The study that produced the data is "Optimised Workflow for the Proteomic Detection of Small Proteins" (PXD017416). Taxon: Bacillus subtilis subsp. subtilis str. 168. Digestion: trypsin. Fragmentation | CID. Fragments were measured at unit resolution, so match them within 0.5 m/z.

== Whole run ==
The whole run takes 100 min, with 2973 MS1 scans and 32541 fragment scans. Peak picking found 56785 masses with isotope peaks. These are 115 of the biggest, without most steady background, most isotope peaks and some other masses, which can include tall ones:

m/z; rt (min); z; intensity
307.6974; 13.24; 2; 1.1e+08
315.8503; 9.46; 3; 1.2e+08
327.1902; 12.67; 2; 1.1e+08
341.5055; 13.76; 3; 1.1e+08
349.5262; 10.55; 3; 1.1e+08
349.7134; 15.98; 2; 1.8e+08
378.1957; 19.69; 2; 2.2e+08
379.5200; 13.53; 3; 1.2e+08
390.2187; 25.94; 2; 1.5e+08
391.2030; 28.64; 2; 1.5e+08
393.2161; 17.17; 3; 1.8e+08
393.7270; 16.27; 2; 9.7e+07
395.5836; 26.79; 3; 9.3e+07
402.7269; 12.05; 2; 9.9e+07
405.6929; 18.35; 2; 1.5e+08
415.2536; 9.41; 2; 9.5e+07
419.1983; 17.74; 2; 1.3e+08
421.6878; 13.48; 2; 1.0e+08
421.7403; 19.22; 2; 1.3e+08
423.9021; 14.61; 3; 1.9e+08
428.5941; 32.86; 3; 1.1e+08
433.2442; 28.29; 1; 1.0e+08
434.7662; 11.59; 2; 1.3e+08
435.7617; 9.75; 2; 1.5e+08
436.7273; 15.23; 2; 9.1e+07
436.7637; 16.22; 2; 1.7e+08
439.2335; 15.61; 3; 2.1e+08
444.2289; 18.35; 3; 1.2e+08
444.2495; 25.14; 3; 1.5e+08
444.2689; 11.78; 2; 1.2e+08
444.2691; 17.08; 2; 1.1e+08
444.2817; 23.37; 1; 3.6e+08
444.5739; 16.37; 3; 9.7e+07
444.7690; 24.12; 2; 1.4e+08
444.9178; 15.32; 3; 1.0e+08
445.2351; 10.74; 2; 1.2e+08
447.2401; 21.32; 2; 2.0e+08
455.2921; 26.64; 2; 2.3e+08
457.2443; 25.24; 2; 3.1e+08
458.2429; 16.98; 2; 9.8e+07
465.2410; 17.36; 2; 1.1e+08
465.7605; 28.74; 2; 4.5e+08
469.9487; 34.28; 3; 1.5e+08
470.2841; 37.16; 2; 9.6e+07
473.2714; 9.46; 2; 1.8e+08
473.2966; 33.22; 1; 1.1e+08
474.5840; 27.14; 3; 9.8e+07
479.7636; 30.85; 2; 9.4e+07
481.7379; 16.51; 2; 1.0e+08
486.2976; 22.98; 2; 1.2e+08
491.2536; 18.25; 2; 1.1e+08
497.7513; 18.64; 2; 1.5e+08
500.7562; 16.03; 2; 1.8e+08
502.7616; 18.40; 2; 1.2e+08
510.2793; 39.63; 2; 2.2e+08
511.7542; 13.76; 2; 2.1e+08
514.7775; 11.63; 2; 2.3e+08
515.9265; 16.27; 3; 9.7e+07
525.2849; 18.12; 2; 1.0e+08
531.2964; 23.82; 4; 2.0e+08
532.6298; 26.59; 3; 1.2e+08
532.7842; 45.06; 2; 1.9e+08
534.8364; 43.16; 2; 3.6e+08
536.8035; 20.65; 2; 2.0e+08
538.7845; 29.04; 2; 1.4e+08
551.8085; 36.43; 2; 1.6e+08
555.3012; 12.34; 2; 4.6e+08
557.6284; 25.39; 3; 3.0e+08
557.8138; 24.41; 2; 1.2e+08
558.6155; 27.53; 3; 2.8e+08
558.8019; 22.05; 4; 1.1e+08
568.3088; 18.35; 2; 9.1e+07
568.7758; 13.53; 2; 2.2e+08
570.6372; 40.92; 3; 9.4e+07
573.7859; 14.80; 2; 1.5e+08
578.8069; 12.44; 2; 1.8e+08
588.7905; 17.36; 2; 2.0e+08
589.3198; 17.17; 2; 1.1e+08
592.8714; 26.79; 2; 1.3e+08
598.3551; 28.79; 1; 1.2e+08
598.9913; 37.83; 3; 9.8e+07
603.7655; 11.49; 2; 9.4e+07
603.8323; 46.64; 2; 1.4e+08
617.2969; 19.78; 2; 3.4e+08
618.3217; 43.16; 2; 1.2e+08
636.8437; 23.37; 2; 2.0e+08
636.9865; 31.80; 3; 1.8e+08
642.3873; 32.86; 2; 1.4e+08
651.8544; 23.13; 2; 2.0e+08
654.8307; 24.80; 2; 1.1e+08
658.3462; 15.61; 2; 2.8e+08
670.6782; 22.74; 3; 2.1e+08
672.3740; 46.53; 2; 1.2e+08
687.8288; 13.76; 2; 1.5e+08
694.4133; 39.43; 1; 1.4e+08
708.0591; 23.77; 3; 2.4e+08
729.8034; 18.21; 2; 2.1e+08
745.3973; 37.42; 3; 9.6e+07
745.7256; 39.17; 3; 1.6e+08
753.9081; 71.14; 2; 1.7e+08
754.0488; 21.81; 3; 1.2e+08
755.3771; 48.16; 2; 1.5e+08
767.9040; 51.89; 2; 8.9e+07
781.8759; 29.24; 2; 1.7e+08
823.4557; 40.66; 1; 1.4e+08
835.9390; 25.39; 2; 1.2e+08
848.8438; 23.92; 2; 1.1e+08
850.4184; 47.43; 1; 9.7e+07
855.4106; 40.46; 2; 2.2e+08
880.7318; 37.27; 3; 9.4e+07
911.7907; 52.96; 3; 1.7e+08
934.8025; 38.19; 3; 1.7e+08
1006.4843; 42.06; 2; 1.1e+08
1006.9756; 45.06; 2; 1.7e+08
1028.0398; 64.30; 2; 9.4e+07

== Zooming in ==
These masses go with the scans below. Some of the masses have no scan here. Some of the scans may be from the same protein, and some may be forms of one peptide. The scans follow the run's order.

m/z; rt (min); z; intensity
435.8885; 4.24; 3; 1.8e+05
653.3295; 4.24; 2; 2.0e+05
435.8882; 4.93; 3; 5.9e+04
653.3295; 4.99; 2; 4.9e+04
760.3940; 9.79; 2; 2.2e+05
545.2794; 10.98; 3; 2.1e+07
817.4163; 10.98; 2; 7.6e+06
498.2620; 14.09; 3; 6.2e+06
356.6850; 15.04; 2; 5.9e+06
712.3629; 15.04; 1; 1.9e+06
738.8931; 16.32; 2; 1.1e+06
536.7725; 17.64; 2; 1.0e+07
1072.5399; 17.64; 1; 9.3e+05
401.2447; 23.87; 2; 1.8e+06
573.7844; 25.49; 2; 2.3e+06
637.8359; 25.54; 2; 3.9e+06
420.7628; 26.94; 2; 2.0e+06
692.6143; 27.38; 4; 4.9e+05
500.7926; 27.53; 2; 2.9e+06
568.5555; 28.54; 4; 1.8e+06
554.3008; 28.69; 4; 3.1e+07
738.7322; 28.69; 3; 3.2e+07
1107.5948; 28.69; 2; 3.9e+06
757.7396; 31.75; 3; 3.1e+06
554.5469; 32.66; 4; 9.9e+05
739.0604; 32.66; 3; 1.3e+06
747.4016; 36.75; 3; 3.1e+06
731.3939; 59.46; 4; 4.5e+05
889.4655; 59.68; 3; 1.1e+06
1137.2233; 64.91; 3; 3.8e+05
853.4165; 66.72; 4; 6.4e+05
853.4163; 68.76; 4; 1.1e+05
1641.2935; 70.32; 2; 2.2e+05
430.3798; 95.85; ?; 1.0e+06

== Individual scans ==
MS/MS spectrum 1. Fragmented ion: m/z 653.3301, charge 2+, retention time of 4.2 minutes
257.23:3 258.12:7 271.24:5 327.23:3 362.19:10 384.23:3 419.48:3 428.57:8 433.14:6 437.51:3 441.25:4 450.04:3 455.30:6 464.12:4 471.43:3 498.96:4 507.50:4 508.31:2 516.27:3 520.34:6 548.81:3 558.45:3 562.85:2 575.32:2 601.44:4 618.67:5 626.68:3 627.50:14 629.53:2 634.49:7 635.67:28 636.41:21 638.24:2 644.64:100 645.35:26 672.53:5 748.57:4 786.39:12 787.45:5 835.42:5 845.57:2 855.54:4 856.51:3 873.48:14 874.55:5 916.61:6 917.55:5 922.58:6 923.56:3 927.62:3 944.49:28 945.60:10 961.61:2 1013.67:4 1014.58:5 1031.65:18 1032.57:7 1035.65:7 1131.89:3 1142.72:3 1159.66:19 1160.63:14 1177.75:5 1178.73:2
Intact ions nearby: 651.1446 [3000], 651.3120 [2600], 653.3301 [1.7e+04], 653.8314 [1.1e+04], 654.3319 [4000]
Match: NRLSSNNSASQK
Confidence: 99%
Other contenders: none found
Peak annotations: 257.23 [y2-H2O], 271.24 [b2], 362.19 [y3], 384.23 [b3], 471.43 [b4], 520.34 [y5], 558.45 [b5], 634.49 [y6], 644.64 [prec-H2O++], 672.53 [b6], 748.57 [y7], 786.39 [b7], 787.45 [b7 isotope], 835.42 [y8], 855.54 [b8-H2O], 873.48 [b8], 874.55 [b8 isotope], 922.58 [y9], 923.56 [y9 isotope], 927.62 [b9-NH3], 944.49 [b9], 945.60 [b9 isotope], 1013.67 [b10-H2O], 1014.58 [b10-NH3], 1031.65 [b10], 1032.57 [b10 isotope], 1035.65 [y10], 1142.72 [b11-NH3], 1159.66 [b11], 1160.63 [b11 isotope]

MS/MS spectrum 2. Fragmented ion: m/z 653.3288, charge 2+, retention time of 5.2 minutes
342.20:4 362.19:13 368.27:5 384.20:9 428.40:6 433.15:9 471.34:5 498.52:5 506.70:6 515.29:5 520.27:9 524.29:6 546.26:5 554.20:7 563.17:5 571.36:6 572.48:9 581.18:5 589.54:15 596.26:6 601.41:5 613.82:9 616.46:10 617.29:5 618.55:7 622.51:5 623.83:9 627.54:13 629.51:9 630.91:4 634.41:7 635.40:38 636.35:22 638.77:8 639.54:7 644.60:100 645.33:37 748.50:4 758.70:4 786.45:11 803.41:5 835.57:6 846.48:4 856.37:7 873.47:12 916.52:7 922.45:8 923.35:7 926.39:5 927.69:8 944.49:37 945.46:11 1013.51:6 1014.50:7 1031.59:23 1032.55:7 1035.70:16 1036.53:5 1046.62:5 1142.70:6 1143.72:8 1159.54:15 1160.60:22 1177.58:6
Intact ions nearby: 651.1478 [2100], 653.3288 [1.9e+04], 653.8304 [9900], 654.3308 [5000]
Same precursor as scan 1. Shared peaks include scan 1's b10, b11, y3, y5, y6, y7, y9 and y10.
Match: NRLSSNNSASQK
Confidence: 99%
Other contenders: none found
Peak annotations: 362.19 [y3], 384.20 [b3], 433.15 [y4], 471.34 [b4], 520.27 [y5], 634.41 [y6], 644.60 [prec-H2O++], 748.50 [y7], 786.45 [b7], 856.37 [b8-NH3], 873.47 [b8], 916.52 [a9], 922.45 [y9], 926.39 [b9-H2O], 944.49 [b9], 945.46 [b9 isotope], 1013.51 [b10-H2O], 1014.50 [b10-NH3], 1031.59 [b10], 1032.55 [b10 isotope], 1035.70 [y10], 1036.53 [y10 isotope], 1159.54 [b11]

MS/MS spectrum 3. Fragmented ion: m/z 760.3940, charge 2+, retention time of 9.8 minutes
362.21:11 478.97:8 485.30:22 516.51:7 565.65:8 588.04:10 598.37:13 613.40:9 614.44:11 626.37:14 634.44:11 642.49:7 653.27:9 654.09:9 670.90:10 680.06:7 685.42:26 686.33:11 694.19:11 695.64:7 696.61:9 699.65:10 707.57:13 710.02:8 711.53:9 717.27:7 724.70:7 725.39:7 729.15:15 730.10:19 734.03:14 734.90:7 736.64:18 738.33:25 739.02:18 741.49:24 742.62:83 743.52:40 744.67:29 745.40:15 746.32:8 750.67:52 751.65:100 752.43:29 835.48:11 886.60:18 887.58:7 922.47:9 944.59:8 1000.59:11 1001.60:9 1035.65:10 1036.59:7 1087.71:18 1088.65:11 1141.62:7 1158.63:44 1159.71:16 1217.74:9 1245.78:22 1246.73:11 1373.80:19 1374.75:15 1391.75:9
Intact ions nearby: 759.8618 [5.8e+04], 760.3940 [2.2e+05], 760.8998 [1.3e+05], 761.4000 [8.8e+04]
Compared with scan 1, this peptide measures about 214.13 Da heavier. Shared peaks include that scan's y3, y6, y8, y9 and y10. Moved by the same mass: that scan's b2 to 485.30 (b4 here), b3 to 598.37 (b5 here), b4 to 685.42 (b6 here), b6 to 886.60 (b8 here), b7 to 1000.59 (b9 here).
Match: TLNRLSSNNSASQK
Confidence: 99%
Other contenders: none found
Peak annotations: 362.21 [y3], 485.30 [b4], 598.37 [b5], 634.44 [y6], 685.42 [b6], 686.33 [b6 isotope], 710.02 [y13++], 751.65 [prec-H2O++], 835.48 [y8], 886.60 [b8], 887.58 [b8 isotope], 922.47 [y9], 1000.59 [b9], 1001.60 [b9 isotope], 1035.65 [y10], 1036.59 [y10 isotope], 1087.71 [b10], 1088.65 [b10 isotope], 1141.62 [b11-NH3], 1158.63 [b11], 1159.71 [b11 isotope], 1245.78 [b12], 1246.73 [b12 isotope], 1373.80 [b13], 1374.75 [b13 isotope]

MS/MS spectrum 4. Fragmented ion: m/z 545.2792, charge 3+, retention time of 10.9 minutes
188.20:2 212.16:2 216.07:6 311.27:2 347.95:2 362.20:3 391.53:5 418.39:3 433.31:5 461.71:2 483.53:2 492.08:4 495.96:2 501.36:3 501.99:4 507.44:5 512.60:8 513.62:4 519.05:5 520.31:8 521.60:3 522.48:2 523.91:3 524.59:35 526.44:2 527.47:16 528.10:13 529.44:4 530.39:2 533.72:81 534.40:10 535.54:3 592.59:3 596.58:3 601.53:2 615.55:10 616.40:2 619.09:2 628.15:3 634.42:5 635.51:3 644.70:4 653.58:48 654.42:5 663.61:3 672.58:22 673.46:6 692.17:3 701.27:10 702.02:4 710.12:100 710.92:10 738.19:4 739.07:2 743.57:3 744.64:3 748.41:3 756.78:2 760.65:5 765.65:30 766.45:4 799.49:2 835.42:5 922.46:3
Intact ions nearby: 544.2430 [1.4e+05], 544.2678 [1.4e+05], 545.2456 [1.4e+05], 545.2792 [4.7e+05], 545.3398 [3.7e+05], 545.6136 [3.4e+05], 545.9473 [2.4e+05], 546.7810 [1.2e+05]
Compared with scan 3, this peptide measures about 114.04 Da heavier. The peaks in common include scan 3's y3, y6, y8, y9 and y13++. Moved by the same mass: scan 3's b6 to 799.49 (b7 here).
Match: NTLNRLSSNNSASQK
Confidence: 99%
Other contenders: none found
Peak annotations: 188.20 [a2], 216.07 [b2], 362.20 [y3], 418.39 [y8++], 433.31 [y4], 520.31 [y5], 634.42 [y6], 635.51 [y6 isotope], 653.58 [y12++], 701.27 [y13-H2O++ or y13-NH3++], 710.12 [y13++], 748.41 [y7], 799.49 [b7], 835.42 [y8], 922.46 [y9]

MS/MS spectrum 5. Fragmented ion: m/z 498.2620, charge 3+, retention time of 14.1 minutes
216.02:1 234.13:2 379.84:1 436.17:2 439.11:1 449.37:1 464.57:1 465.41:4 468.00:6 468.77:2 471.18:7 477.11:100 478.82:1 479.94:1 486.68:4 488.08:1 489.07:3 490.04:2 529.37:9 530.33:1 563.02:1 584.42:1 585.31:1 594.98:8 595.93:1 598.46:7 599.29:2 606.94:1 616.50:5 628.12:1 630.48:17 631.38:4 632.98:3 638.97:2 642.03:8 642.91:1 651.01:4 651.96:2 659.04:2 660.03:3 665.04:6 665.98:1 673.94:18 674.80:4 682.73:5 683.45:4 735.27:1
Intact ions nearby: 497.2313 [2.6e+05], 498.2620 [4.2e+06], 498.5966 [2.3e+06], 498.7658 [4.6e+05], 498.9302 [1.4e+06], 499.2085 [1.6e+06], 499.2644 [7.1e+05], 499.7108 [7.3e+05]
Match: M(+15.99)RGQIRGLEMASK
Confidence: 99%
Other contenders: none found
Peak annotations: 234.13 [y2], 436.17 [y4], 471.18 [b4-H2O], 489.07 [b4], 529.37 [b9++], 594.98 [b10++], 630.48 [b11++]

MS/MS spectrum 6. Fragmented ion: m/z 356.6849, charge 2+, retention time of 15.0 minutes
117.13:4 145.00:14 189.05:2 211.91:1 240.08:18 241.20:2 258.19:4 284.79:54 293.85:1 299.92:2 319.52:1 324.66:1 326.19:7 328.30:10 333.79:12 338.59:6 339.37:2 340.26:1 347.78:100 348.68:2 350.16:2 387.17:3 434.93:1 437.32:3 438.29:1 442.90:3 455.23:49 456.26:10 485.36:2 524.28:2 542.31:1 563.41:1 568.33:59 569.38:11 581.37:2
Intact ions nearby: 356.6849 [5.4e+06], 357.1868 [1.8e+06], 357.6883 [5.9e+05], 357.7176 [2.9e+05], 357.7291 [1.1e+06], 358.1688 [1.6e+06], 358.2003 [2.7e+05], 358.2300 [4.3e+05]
Match: GSIEHGL
Confidence: 99%
Other contenders: none found
Peak annotations: 117.13 [a2], 145.00 [b2], 240.08 [b3-H2O], 258.19 [b3], 284.79 [y5++], 326.19 [y3], 328.30 [y6++], 347.78 [prec-H2O++], 387.17 [b4], 437.32 [y4-H2O], 455.23 [y4], 456.26 [y4 isotope], 568.33 [y5], 569.38 [y5 isotope], 581.37 [b6]

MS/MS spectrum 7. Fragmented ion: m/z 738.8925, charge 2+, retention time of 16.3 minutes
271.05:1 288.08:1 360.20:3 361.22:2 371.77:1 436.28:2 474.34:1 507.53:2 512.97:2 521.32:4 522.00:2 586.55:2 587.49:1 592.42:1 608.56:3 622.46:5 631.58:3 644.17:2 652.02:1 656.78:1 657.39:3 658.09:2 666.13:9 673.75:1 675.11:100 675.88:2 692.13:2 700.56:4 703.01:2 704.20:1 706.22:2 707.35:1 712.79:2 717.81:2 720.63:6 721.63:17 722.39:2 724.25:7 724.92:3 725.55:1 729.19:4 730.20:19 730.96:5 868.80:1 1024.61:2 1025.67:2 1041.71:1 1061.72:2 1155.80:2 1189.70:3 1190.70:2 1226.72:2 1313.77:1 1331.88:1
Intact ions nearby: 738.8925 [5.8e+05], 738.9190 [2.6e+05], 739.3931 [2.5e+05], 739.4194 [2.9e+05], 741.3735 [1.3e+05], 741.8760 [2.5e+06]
Match: MRGQIRGLEMASK
Confidence: 99%
Other contenders: none found
Peak annotations: 521.32 [b9++], 622.46 [b11++], 666.13 [b12++], 724.25 [b6-H2O], 730.20 [prec-H2O++], 1024.61 [b9-NH3], 1025.67 [b9-NH3 isotope], 1189.70 [y11], 1190.70 [y11 isotope]

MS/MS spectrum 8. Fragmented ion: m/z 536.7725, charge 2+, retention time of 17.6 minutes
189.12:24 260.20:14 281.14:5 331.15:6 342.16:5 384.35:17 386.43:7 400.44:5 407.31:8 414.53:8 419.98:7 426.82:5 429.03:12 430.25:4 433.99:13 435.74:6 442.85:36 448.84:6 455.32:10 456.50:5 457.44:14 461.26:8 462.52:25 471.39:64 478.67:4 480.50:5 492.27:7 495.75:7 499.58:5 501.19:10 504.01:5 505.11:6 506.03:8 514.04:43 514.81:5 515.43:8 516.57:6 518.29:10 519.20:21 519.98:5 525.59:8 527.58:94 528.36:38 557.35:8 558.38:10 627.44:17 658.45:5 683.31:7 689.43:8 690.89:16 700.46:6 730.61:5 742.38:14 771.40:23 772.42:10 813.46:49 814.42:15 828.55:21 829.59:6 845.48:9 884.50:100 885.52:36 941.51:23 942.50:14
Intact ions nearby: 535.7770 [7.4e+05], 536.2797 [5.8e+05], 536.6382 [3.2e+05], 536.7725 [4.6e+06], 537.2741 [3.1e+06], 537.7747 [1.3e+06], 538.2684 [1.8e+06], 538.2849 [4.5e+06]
Match: INRAGDDAAGL
Confidence: 99%
Other contenders: none found
Peak annotations: 189.12 [y2], 260.20 [y3], 331.15 [y4], 384.35 [b3], 442.85 [b9++], 455.32 [b4], 471.39 [b10++ or y10-H2O++], 527.58 [prec-H2O++], 627.44 [b6], 689.43 [y8], 742.38 [b7], 813.46 [b8], 814.42 [b8 isotope], 845.48 [y9], 884.50 [b9], 885.52 [b9 isotope], 941.51 [b10]

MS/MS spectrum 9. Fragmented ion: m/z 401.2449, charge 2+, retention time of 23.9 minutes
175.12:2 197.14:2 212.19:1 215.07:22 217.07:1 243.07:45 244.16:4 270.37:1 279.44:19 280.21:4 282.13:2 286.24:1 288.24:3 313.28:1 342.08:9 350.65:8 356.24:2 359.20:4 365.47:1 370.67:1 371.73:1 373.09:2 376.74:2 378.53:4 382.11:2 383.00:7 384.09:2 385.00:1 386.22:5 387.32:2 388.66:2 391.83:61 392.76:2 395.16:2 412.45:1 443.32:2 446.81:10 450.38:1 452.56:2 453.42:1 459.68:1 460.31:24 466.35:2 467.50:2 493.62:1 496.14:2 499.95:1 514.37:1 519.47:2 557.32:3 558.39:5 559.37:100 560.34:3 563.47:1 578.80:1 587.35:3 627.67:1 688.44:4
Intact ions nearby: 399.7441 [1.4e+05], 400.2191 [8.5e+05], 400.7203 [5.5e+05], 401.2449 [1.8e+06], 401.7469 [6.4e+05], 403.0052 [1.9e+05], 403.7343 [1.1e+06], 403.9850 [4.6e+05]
Match: LEVTAIR
Confidence: 99%
Other contenders: none found
Peak annotations: 175.12 [y1], 215.07 [a2], 243.07 [b2], 288.24 [y2], 342.08 [b3], 359.20 [y3], 391.83 [prec-H2O++], 460.31 [y4], 559.37 [y5], 560.34 [y5 isotope], 688.44 [y6]

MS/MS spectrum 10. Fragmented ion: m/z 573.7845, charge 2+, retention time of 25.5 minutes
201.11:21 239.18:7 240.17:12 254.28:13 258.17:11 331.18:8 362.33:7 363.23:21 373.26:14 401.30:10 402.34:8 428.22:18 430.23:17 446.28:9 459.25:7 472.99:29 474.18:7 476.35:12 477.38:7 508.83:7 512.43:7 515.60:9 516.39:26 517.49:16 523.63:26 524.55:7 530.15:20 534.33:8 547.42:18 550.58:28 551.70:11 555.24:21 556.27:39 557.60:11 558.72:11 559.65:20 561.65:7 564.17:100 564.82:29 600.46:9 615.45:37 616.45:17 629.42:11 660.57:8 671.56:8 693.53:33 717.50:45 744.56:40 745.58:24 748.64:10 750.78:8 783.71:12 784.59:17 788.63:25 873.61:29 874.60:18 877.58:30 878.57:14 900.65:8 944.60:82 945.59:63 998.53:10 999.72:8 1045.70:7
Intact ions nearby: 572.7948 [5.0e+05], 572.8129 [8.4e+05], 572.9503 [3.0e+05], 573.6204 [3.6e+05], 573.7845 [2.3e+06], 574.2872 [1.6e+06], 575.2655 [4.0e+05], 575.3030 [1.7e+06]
Match: GDDAAGLAISEK
Confidence: 99%
Other contenders: none found
Peak annotations: 258.17 [y2-H2O], 363.23 [y3], 430.23 [b5], 476.35 [y4], 547.42 [y5], 564.82 [prec-H2O++], 600.46 [b7], 660.57 [y6], 671.56 [b8], 717.50 [y7], 784.59 [b9], 788.63 [y8]

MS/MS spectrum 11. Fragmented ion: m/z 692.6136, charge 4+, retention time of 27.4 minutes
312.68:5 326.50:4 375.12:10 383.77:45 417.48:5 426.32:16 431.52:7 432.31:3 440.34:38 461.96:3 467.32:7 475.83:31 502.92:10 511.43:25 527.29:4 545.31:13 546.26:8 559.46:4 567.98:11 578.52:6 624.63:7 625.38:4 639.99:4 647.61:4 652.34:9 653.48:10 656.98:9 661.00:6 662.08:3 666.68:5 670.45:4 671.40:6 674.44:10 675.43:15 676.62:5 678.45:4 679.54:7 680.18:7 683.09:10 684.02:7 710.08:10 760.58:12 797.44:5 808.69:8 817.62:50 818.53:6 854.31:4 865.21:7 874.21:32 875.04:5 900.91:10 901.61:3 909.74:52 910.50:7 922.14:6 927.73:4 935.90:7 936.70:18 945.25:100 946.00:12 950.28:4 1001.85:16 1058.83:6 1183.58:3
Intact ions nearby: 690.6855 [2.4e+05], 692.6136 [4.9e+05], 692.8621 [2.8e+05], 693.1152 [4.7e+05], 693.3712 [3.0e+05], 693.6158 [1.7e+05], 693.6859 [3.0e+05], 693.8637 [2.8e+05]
Match: MRINHNIAALNTLNRLSSNNSASQK
Confidence: 99%
Other contenders: none found
Peak annotations: 383.77 [b6++], 440.34 [b7++], 475.83 [b8++], 511.43 [b9++], 545.31 [y15+++], 567.98 [b10++], 652.34 [b5], 653.48 [y12++], 674.44 [b18+++], 675.43 [b12++], 710.08 [y13++], 760.58 [y14++], 808.69 [y15-H2O++], 817.62 [y15++], 874.21 [y16++], 909.74 [y17++], 945.25 [y18++], 1001.85 [y19++ or b18-H2O++]

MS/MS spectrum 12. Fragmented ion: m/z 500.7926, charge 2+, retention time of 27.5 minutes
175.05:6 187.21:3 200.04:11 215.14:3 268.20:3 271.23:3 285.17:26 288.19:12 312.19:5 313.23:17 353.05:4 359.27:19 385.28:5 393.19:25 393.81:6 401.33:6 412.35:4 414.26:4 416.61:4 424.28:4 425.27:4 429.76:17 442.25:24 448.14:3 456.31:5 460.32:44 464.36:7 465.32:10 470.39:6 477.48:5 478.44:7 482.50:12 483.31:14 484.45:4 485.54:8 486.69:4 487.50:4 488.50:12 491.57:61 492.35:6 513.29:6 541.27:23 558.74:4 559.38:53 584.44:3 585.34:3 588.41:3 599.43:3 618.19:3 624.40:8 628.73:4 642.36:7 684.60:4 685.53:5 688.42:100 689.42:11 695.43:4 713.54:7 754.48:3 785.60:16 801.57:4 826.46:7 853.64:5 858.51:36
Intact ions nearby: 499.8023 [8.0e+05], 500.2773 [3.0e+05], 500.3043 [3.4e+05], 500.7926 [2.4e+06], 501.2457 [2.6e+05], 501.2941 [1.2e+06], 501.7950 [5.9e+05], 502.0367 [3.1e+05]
Against scan 9, the neutral mass is about 199.10 Da heavier. Recurring here: scan 9's y1, y2, y3, y4, y5 and y6. Moved by the same mass: that scan's b2 to 442.25 (b5 here), b3 to 541.27 (b6 here).
Match: AAGLEVTAIR
Confidence: 99%
Other contenders: none found
Peak annotations: 175.05 [y1], 200.04 [b3], 285.17 [a4], 288.19 [y2], 313.23 [b4], 359.27 [y3], 414.26 [a5], 424.28 [b5-H2O], 429.76 [y8++], 442.25 [b5], 460.32 [y4], 465.32 [y9++], 491.57 [prec-H2O++], 513.29 [a6], 541.27 [b6], 559.38 [y5], 624.40 [b7-H2O], 642.36 [b7], 688.42 [y6], 689.42 [y6 isotope], 695.43 [b8-H2O], 713.54 [b8], 801.57 [y7], 826.46 [b9], 858.51 [y8]

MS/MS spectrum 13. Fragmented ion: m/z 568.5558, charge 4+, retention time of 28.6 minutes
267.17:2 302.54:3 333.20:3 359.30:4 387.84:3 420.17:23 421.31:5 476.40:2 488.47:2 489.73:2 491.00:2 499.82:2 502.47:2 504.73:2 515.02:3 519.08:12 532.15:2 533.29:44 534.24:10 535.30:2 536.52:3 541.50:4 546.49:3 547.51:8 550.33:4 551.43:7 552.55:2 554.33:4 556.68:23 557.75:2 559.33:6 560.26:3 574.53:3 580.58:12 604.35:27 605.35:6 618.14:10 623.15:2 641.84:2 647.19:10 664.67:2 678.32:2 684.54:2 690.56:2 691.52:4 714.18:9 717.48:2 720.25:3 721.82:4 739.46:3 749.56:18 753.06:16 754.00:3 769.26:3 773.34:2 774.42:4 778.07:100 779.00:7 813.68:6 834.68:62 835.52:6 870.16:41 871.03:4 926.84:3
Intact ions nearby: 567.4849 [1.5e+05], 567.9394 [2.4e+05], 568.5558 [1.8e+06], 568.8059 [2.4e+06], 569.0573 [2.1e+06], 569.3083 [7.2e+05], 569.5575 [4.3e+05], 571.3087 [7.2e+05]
Match: LSSGLRINRAGDDAAGLAISE(+57.02)K
Confidence: 75%
Other contenders: none found
Peak annotations: 333.20 [y2], 420.17 [y3], 519.08 [b16+++], 533.29 [y4], 534.24 [y4 isotope], 556.68 [b17+++], 580.58 [b18+++], 604.35 [y5], 605.35 [y5 isotope], 618.14 [b19+++], 647.19 [b20+++], 678.32 [b13++], 714.18 [b14++ or y21-H2O+++], 749.56 [b15++], 774.42 [y7], 778.07 [b16++], 834.68 [b17++], 870.16 [b18++]

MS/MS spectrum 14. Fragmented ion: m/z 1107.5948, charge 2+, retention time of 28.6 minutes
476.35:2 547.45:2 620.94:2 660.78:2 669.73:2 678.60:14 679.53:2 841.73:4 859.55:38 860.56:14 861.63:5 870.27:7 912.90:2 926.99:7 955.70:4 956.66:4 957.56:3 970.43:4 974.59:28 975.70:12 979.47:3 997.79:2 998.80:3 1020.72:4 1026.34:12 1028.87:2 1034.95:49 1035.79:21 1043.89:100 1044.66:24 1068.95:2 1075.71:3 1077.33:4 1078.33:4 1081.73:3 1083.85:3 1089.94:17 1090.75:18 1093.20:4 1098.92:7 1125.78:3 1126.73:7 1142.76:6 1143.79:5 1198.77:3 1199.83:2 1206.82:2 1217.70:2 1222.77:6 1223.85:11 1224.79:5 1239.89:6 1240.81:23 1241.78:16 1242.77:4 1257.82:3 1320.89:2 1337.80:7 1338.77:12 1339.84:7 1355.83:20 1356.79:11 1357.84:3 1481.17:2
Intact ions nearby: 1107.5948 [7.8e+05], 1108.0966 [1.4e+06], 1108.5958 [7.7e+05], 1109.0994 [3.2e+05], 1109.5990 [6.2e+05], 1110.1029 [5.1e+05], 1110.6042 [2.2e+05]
Match: LSSGLRINRAGDDAAGLAISEK
Confidence: 99%
Other contenders: none found
Peak annotations: 476.35 [y4], 547.45 [y5], 678.60 [b13++ or y14-H2O++], 859.55 [y9], 860.56 [y9 isotope], 974.59 [y10], 975.70 [y10 isotope], 997.79 [b9], 1034.95 [b21++], 1125.78 [b11], 1217.70 [y13], 1222.77 [b12-H2O], 1223.85 [b12-NH3], 1224.79 [b12-NH3 isotope], 1240.81 [b12], 1241.78 [b12 isotope], 1337.80 [b13-H2O], 1338.77 [b13-NH3], 1339.84 [b13-NH3 isotope], 1355.83 [b13]

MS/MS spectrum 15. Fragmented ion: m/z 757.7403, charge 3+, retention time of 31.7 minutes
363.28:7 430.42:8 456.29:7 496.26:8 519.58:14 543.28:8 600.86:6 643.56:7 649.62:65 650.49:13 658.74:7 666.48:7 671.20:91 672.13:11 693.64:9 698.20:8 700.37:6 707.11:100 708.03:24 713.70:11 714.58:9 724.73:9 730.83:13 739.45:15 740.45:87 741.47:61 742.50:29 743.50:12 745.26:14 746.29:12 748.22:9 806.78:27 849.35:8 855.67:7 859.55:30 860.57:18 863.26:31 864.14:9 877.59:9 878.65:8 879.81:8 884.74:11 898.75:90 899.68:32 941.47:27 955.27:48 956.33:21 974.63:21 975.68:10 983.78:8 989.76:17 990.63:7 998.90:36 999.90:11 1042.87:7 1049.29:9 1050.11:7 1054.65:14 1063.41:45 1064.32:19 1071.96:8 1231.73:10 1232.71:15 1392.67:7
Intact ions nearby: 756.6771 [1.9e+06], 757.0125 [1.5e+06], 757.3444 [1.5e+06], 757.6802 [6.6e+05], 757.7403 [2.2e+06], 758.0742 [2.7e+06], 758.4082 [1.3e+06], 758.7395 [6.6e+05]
Against scan 14, the neutral mass is about 57.02 Da heavier. Shared peaks include scan 14's y9 and y10. Shifted by that mass, divided by the ion's charge: that scan's b9 to 1054.65, b21++ to 1063.41.
Match: (+57.02)-LSSGLRINRAGDDAAGLAISEK
Confidence: 65%
Other contenders: none found
Peak annotations: 363.28 [y3], 430.42 [y9++], 649.62 [b12++], 671.20 [b6], 672.13 [b6 isotope], 700.37 [y7-NH3], 707.11 [b13++], 806.78 [b16++], 859.55 [y9], 860.57 [y9 isotope], 863.26 [b17++], 898.75 [b18++ or b8], 955.27 [b19++], 974.63 [y10], 975.68 [y10 isotope], 989.76 [b20-H2O++], 998.90 [b20++], 1054.65 [b9], 1063.41 [b21++]

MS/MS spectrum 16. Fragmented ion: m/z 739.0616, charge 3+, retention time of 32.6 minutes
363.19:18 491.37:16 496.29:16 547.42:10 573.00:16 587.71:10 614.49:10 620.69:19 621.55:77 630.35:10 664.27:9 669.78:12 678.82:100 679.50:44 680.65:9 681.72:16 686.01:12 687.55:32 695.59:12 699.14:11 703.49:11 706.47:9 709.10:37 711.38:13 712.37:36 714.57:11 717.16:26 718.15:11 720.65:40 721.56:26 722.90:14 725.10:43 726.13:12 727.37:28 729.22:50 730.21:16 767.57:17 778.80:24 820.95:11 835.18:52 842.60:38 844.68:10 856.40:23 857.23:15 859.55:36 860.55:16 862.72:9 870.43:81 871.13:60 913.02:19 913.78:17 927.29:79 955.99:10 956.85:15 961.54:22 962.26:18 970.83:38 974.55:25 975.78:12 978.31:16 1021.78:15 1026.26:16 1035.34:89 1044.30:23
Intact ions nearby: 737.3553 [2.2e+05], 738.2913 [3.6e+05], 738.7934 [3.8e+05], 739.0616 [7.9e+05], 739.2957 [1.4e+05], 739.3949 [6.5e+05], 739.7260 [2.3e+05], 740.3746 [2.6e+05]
Against scan 14, the neutral mass is about 0.99 Da heavier. Recurring here: scan 14's b21++, y5, y9 and y10.
Match: LSSGLRIN(+0.98)RAGDDAAGLAISEK
Confidence: 90%
Other contenders: LSSGLRINR(+0.98)AGDDAAGLAISEK (5%)
The site of the modification is ambiguous.
Peak annotations (best match): 363.19 [y3], 547.42 [y5], 614.49 [b6], 621.55 [b12++], 678.82 [b13++], 687.55 [y14++], 714.57 [b14++], 727.37 [b7], 835.18 [b17++], 842.60 [b8], 859.55 [y9], 860.55 [y9 isotope], 870.43 [b18++], 927.29 [b19++], 970.83 [b20++], 974.55 [y10], 1035.34 [b21++]

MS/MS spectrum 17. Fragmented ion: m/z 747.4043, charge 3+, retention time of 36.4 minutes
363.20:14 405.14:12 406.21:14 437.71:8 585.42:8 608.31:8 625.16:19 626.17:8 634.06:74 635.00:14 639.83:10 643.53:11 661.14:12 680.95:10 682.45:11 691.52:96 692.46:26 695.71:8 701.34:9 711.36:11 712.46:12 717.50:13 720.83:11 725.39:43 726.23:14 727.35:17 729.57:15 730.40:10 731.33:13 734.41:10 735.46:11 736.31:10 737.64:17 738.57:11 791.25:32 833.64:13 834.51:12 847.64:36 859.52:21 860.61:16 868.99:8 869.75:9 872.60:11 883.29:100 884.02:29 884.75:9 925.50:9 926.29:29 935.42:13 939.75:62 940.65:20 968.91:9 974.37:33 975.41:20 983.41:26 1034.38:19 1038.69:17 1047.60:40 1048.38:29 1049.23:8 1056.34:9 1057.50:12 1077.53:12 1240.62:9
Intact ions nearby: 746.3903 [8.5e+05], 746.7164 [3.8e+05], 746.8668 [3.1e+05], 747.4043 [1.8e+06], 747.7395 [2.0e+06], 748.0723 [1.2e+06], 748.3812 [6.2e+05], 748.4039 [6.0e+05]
Against scan 14, this peptide measures about 26.02 Da heavier. Recurring here: that scan's y9 and y10. Moved by the same mass, divided by the ion's charge: scan 14's b21++ to 1047.60.
Match: (+26.02)-LSSGLRINRAGDDAAGLAISEK
Confidence: 80%
Other contenders: none found
Peak annotations: 363.20 [y3], 634.06 [b12++], 691.52 [b13++], 701.34 [y21+++], 717.50 [y7], 727.35 [b14++], 735.46 [b7-H2O or y15-H2O++], 791.25 [b16++], 847.64 [b17++], 859.52 [y9], 883.29 [b18++], 935.42 [y18++], 939.75 [b19++], 974.37 [y10], 975.41 [y10 isotope], 983.41 [b20++], 1047.60 [b21++], 1077.53 [b10-NH3]

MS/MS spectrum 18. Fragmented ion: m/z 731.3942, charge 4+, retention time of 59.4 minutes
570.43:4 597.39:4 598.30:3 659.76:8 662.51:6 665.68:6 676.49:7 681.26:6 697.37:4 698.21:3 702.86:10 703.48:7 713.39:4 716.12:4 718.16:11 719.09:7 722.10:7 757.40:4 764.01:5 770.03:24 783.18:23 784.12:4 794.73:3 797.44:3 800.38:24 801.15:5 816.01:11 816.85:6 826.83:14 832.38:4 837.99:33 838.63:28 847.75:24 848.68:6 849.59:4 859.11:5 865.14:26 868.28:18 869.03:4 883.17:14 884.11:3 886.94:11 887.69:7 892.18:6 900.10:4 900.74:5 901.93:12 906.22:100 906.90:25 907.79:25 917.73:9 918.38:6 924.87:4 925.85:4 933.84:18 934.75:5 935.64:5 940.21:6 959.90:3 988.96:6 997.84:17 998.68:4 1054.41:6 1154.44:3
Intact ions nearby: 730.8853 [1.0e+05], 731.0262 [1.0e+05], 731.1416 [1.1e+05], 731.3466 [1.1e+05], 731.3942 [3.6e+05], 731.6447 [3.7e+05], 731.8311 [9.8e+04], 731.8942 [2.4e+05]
Match: NSQDGISLIQTAEGALTETHAILQRVR as its M+1 isotope
Confidence: 95%
Other contenders: none found
Peak annotations: 770.03 [y21+++], 783.18 [y14++], 800.38 [b16++], 826.83 [y23+++], 838.63 [y15-H2O++ or y7-NH3], 847.75 [y15++], 865.14 [y24+++], 883.17 [y16++], 906.22 [b18-H2O++], 907.79 [y25+++], 933.84 [y17++], 997.84 [y18++]

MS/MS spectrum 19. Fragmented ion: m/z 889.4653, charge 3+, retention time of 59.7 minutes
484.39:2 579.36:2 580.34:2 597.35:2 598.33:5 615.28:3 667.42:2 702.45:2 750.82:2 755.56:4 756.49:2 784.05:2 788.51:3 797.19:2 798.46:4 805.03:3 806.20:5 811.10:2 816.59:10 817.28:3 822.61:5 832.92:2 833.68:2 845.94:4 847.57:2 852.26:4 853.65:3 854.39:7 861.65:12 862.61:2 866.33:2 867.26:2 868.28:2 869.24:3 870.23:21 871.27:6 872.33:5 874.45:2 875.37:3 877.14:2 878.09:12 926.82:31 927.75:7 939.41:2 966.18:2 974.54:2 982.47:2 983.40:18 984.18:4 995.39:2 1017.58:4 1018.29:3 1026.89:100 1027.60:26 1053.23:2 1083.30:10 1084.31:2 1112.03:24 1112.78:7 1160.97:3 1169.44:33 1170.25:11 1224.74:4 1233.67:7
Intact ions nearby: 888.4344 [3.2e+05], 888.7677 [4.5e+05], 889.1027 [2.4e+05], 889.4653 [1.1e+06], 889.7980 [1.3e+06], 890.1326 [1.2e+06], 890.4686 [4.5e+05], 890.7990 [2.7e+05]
Match: NSQDGISLIQTAEGALTETHAILQR
Confidence: 90%
Other contenders: none found
Peak annotations: 597.35 [b6-H2O], 598.33 [b6-NH3], 615.28 [b6], 755.56 [y14++], 798.46 [b8-NH3], 816.59 [y23-H2O+++], 870.23 [y16++], 926.82 [y17++], 983.40 [y18++], 1026.89 [y19++], 1083.30 [y20++], 1112.03 [y21++], 1169.44 [y22++]

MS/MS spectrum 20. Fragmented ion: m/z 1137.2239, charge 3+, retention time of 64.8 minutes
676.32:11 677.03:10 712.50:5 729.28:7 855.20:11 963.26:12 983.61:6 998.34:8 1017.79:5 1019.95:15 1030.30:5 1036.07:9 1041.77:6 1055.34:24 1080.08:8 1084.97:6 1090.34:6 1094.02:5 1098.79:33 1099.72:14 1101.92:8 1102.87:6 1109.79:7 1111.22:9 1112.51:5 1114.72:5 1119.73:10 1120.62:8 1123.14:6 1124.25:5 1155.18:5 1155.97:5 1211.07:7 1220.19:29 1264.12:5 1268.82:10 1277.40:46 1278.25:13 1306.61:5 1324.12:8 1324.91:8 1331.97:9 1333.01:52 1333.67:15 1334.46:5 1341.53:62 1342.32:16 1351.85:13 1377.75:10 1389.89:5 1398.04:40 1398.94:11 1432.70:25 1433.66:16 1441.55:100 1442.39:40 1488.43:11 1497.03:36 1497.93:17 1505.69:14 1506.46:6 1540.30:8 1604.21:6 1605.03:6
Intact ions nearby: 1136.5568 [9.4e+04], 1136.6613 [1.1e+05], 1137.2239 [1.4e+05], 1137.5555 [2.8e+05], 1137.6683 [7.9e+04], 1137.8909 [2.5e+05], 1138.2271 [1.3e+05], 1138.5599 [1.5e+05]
Match: ATDLQSIQDEISALTDEIDGISNRTEFN(+0.98)GKK
Confidence: 70%
Other contenders: ATDLQSIQDEISALTDEIDGISN(+0.98)RTEFNGKK (15%)
The site of the modification is ambiguous.
Peak annotations (best match): 676.32 [y12++], 729.28 [b7], 855.20 [y15++], 963.26 [y17++], 1019.95 [y18++], 1055.34 [y19++], 1098.79 [y20++], 1155.18 [y21++], 1277.40 [y23++], 1333.67 [y12-H2O], 1341.53 [y24++], 1351.85 [y12], 1398.04 [y25++], 1441.55 [y26++], 1505.69 [y27++]

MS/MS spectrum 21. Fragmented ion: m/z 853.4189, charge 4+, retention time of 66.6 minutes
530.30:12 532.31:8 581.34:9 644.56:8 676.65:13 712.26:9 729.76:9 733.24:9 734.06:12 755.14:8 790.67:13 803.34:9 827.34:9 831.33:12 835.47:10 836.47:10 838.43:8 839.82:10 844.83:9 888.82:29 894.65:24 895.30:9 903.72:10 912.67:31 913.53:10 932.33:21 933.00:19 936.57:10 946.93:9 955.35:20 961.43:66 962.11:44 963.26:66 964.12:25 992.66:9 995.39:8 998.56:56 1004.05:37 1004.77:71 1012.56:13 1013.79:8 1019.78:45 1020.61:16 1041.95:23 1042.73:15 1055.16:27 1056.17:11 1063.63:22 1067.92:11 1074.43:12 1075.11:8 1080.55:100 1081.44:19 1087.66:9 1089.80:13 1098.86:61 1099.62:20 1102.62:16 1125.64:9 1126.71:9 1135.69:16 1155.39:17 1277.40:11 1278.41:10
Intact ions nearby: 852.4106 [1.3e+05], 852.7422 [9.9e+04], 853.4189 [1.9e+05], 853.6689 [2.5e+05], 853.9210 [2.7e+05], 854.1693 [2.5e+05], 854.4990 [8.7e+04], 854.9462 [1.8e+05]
Match: ATDLQ(+0.98)SIQDEISALTDEIDGISNRTEFN(+0.98)GKK
Confidence: 40%
Other contenders: ATDLQSIQDEISALTDEIDGISNRTEFN(+0.98)GKK as its M+1 isotope (20%); ATDLQSIQ(+0.98)DEISALTDEIDGISNRTEFN(+0.98)GKK (10%); ATDLQ(+0.98)SIQDEISALTDEIDGISN(+0.98)RTEFNGKK (10%)
Peak annotations (best match): 530.30 [b5], 712.26 [b7-H2O], 734.06 [y13++], 912.67 [y16++], 961.43 [y26+++], 963.26 [y17++], 1019.78 [y18++], 1055.16 [y19++], 1080.55 [y29+++], 1098.86 [y20++], 1102.62 [b10], 1155.39 [y21++], 1277.40 [y23++]

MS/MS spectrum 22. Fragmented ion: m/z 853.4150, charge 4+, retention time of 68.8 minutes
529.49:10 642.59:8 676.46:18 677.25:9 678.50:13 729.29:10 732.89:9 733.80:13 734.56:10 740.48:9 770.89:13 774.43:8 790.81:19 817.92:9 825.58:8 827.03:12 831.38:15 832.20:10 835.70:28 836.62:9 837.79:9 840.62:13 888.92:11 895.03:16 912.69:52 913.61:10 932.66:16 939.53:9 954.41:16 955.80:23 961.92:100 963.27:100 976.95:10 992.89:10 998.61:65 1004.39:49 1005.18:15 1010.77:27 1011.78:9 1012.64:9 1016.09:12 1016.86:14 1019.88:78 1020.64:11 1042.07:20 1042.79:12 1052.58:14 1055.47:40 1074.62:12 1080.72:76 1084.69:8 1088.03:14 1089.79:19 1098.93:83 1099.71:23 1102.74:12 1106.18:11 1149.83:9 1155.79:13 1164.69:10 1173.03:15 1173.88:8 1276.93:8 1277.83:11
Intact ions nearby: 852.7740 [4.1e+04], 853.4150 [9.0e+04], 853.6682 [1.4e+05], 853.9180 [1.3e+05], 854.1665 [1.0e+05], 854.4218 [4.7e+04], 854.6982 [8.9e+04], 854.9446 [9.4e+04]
Match: ATDLQSIQDEISALTDEIDGISN(+0.98)RTEFN(+0.98)GKK
Confidence: 45%
Other contenders: ATDLQSIQDEISALTDEIDGISNR(+0.98)TEFN(+0.98)GKK (5%); ATDLQSIQ(+0.98)DEISALTDEIDGISNRTEFN(+0.98)GKK (5%)
The site of the modification is ambiguous.
Peak annotations (best match): 729.29 [b7], 912.69 [y16++], 954.41 [b9-H2O or y17-H2O++], 961.92 [y26+++], 963.27 [y17++], 1004.39 [y27+++], 1019.88 [y18++], 1055.47 [y19++], 1098.93 [y20++], 1155.79 [y21++], 1277.83 [y23++]

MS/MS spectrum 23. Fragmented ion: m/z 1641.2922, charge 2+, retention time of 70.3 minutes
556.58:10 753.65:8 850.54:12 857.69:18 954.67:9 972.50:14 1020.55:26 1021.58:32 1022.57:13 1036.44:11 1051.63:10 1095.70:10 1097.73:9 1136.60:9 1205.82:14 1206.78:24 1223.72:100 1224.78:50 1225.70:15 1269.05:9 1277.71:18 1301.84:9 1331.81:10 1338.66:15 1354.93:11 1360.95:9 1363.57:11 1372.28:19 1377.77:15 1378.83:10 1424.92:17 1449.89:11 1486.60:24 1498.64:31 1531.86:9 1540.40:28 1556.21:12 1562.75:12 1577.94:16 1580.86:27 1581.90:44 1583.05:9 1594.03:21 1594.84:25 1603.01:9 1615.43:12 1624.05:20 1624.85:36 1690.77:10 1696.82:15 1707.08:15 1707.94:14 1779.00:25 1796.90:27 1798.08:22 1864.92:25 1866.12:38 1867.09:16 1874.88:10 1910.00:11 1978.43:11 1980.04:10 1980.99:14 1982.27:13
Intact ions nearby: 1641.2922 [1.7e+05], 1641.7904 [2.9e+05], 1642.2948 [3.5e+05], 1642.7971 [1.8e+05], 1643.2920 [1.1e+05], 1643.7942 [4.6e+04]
Match: ATDLQSIQDEISALTDEIDGISNRTEFN(+0.98)GK
Confidence: 65%
Other contenders: ATDLQSIQDEISALTDEIDGISN(+0.98)RTEFNGK (15%)
The site of the modification is ambiguous.
Peak annotations (best match): 972.50 [b9], 1223.72 [y11], 1224.78 [y11 isotope], 1301.84 [b12], 1338.66 [y12], 1580.86 [y14], 1796.90 [y16], 1798.08 [y16 isotope], 1910.00 [y17], 1980.99 [y18]

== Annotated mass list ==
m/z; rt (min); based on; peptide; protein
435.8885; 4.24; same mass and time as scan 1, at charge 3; NRLSSNNSASQK; hag
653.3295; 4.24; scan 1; NRLSSNNSASQK; hag
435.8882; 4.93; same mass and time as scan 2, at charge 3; NRLSSNNSASQK; hag
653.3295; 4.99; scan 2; NRLSSNNSASQK; hag
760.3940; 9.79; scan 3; TLNRLSSNNSASQK; hag
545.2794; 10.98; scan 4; NTLNRLSSNNSASQK; hag
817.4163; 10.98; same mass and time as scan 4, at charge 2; NTLNRLSSNNSASQK; hag
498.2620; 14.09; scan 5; M(+15.99)RGQIRGLEMASK; hag
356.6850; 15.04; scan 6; GSIEHGL; rpsK
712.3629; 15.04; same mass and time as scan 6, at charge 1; GSIEHGL; rpsK
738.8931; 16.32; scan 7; MRGQIRGLEMASK; hag
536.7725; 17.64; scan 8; INRAGDDAAGL; hag
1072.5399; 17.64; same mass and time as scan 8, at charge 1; INRAGDDAAGL; hag
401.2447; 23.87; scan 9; LEVTAIR; rpsK
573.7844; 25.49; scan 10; GDDAAGLAISEK; hag
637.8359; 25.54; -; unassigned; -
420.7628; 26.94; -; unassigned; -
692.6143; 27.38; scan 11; MRINHNIAALNTLNRLSSNNSASQK; hag
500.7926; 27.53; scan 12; AAGLEVTAIR; rpsK
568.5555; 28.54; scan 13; LSSGLRINRAGDDAAGLAISE(+57.02)K (uncertain); hag, if the peptide is right
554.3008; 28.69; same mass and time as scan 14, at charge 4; LSSGLRINRAGDDAAGLAISEK; hag
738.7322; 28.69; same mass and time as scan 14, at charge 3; LSSGLRINRAGDDAAGLAISEK; hag
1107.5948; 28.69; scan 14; LSSGLRINRAGDDAAGLAISEK; hag
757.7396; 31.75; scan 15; (+57.02)-LSSGLRINRAGDDAAGLAISEK (uncertain); hag, if the peptide is right
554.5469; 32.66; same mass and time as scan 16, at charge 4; LSSGLRIN(+0.98)RAGDDAAGLAISEK (site uncertain); hag
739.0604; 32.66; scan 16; LSSGLRIN(+0.98)RAGDDAAGLAISEK (site uncertain); hag
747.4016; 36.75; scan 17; (+26.02)-LSSGLRINRAGDDAAGLAISEK (uncertain); hag, if the peptide is right
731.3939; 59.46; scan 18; NSQDGISLIQTAEGALTETHAILQRVR as its M+1 isotope; hag
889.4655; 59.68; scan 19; NSQDGISLIQTAEGALTETHAILQR; hag
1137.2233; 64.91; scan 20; ATDLQSIQDEISALTDEIDGISNRTEFN(+0.98)GKK (site uncertain); hag
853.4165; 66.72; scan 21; ATDLQ(+0.98)SIQDEISALTDEIDGISNRTEFN(+0.98)GKK (only a guess); hag, if the peptide is right
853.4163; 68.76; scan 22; ATDLQSIQDEISALTDEIDGISN(+0.98)RTEFN(+0.98)GKK (only a guess); hag, if the peptide is right
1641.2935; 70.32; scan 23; ATDLQSIQDEISALTDEIDGISNRTEFN(+0.98)GK (uncertain); hag, if the peptide is right
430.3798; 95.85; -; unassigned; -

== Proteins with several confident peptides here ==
- Scans 1, 2, 3, 4, 5, 7, 8, 10, 11, 14, 16, 18, 19 and 20: 11 peptides of Flagellin (hag, P02968). These scans cover residues 1-25, 30-91 and 106-136 of its 304 residues. Scans 13, 15, 17, 21, 22 and 23 may belong here too.
- Scans 6, 9 and 12: 3 peptides of Small ribosomal subunit protein uS11 (rpsK, P04969). These scans cover residues 75-81 and 104-113 of its 131 residues.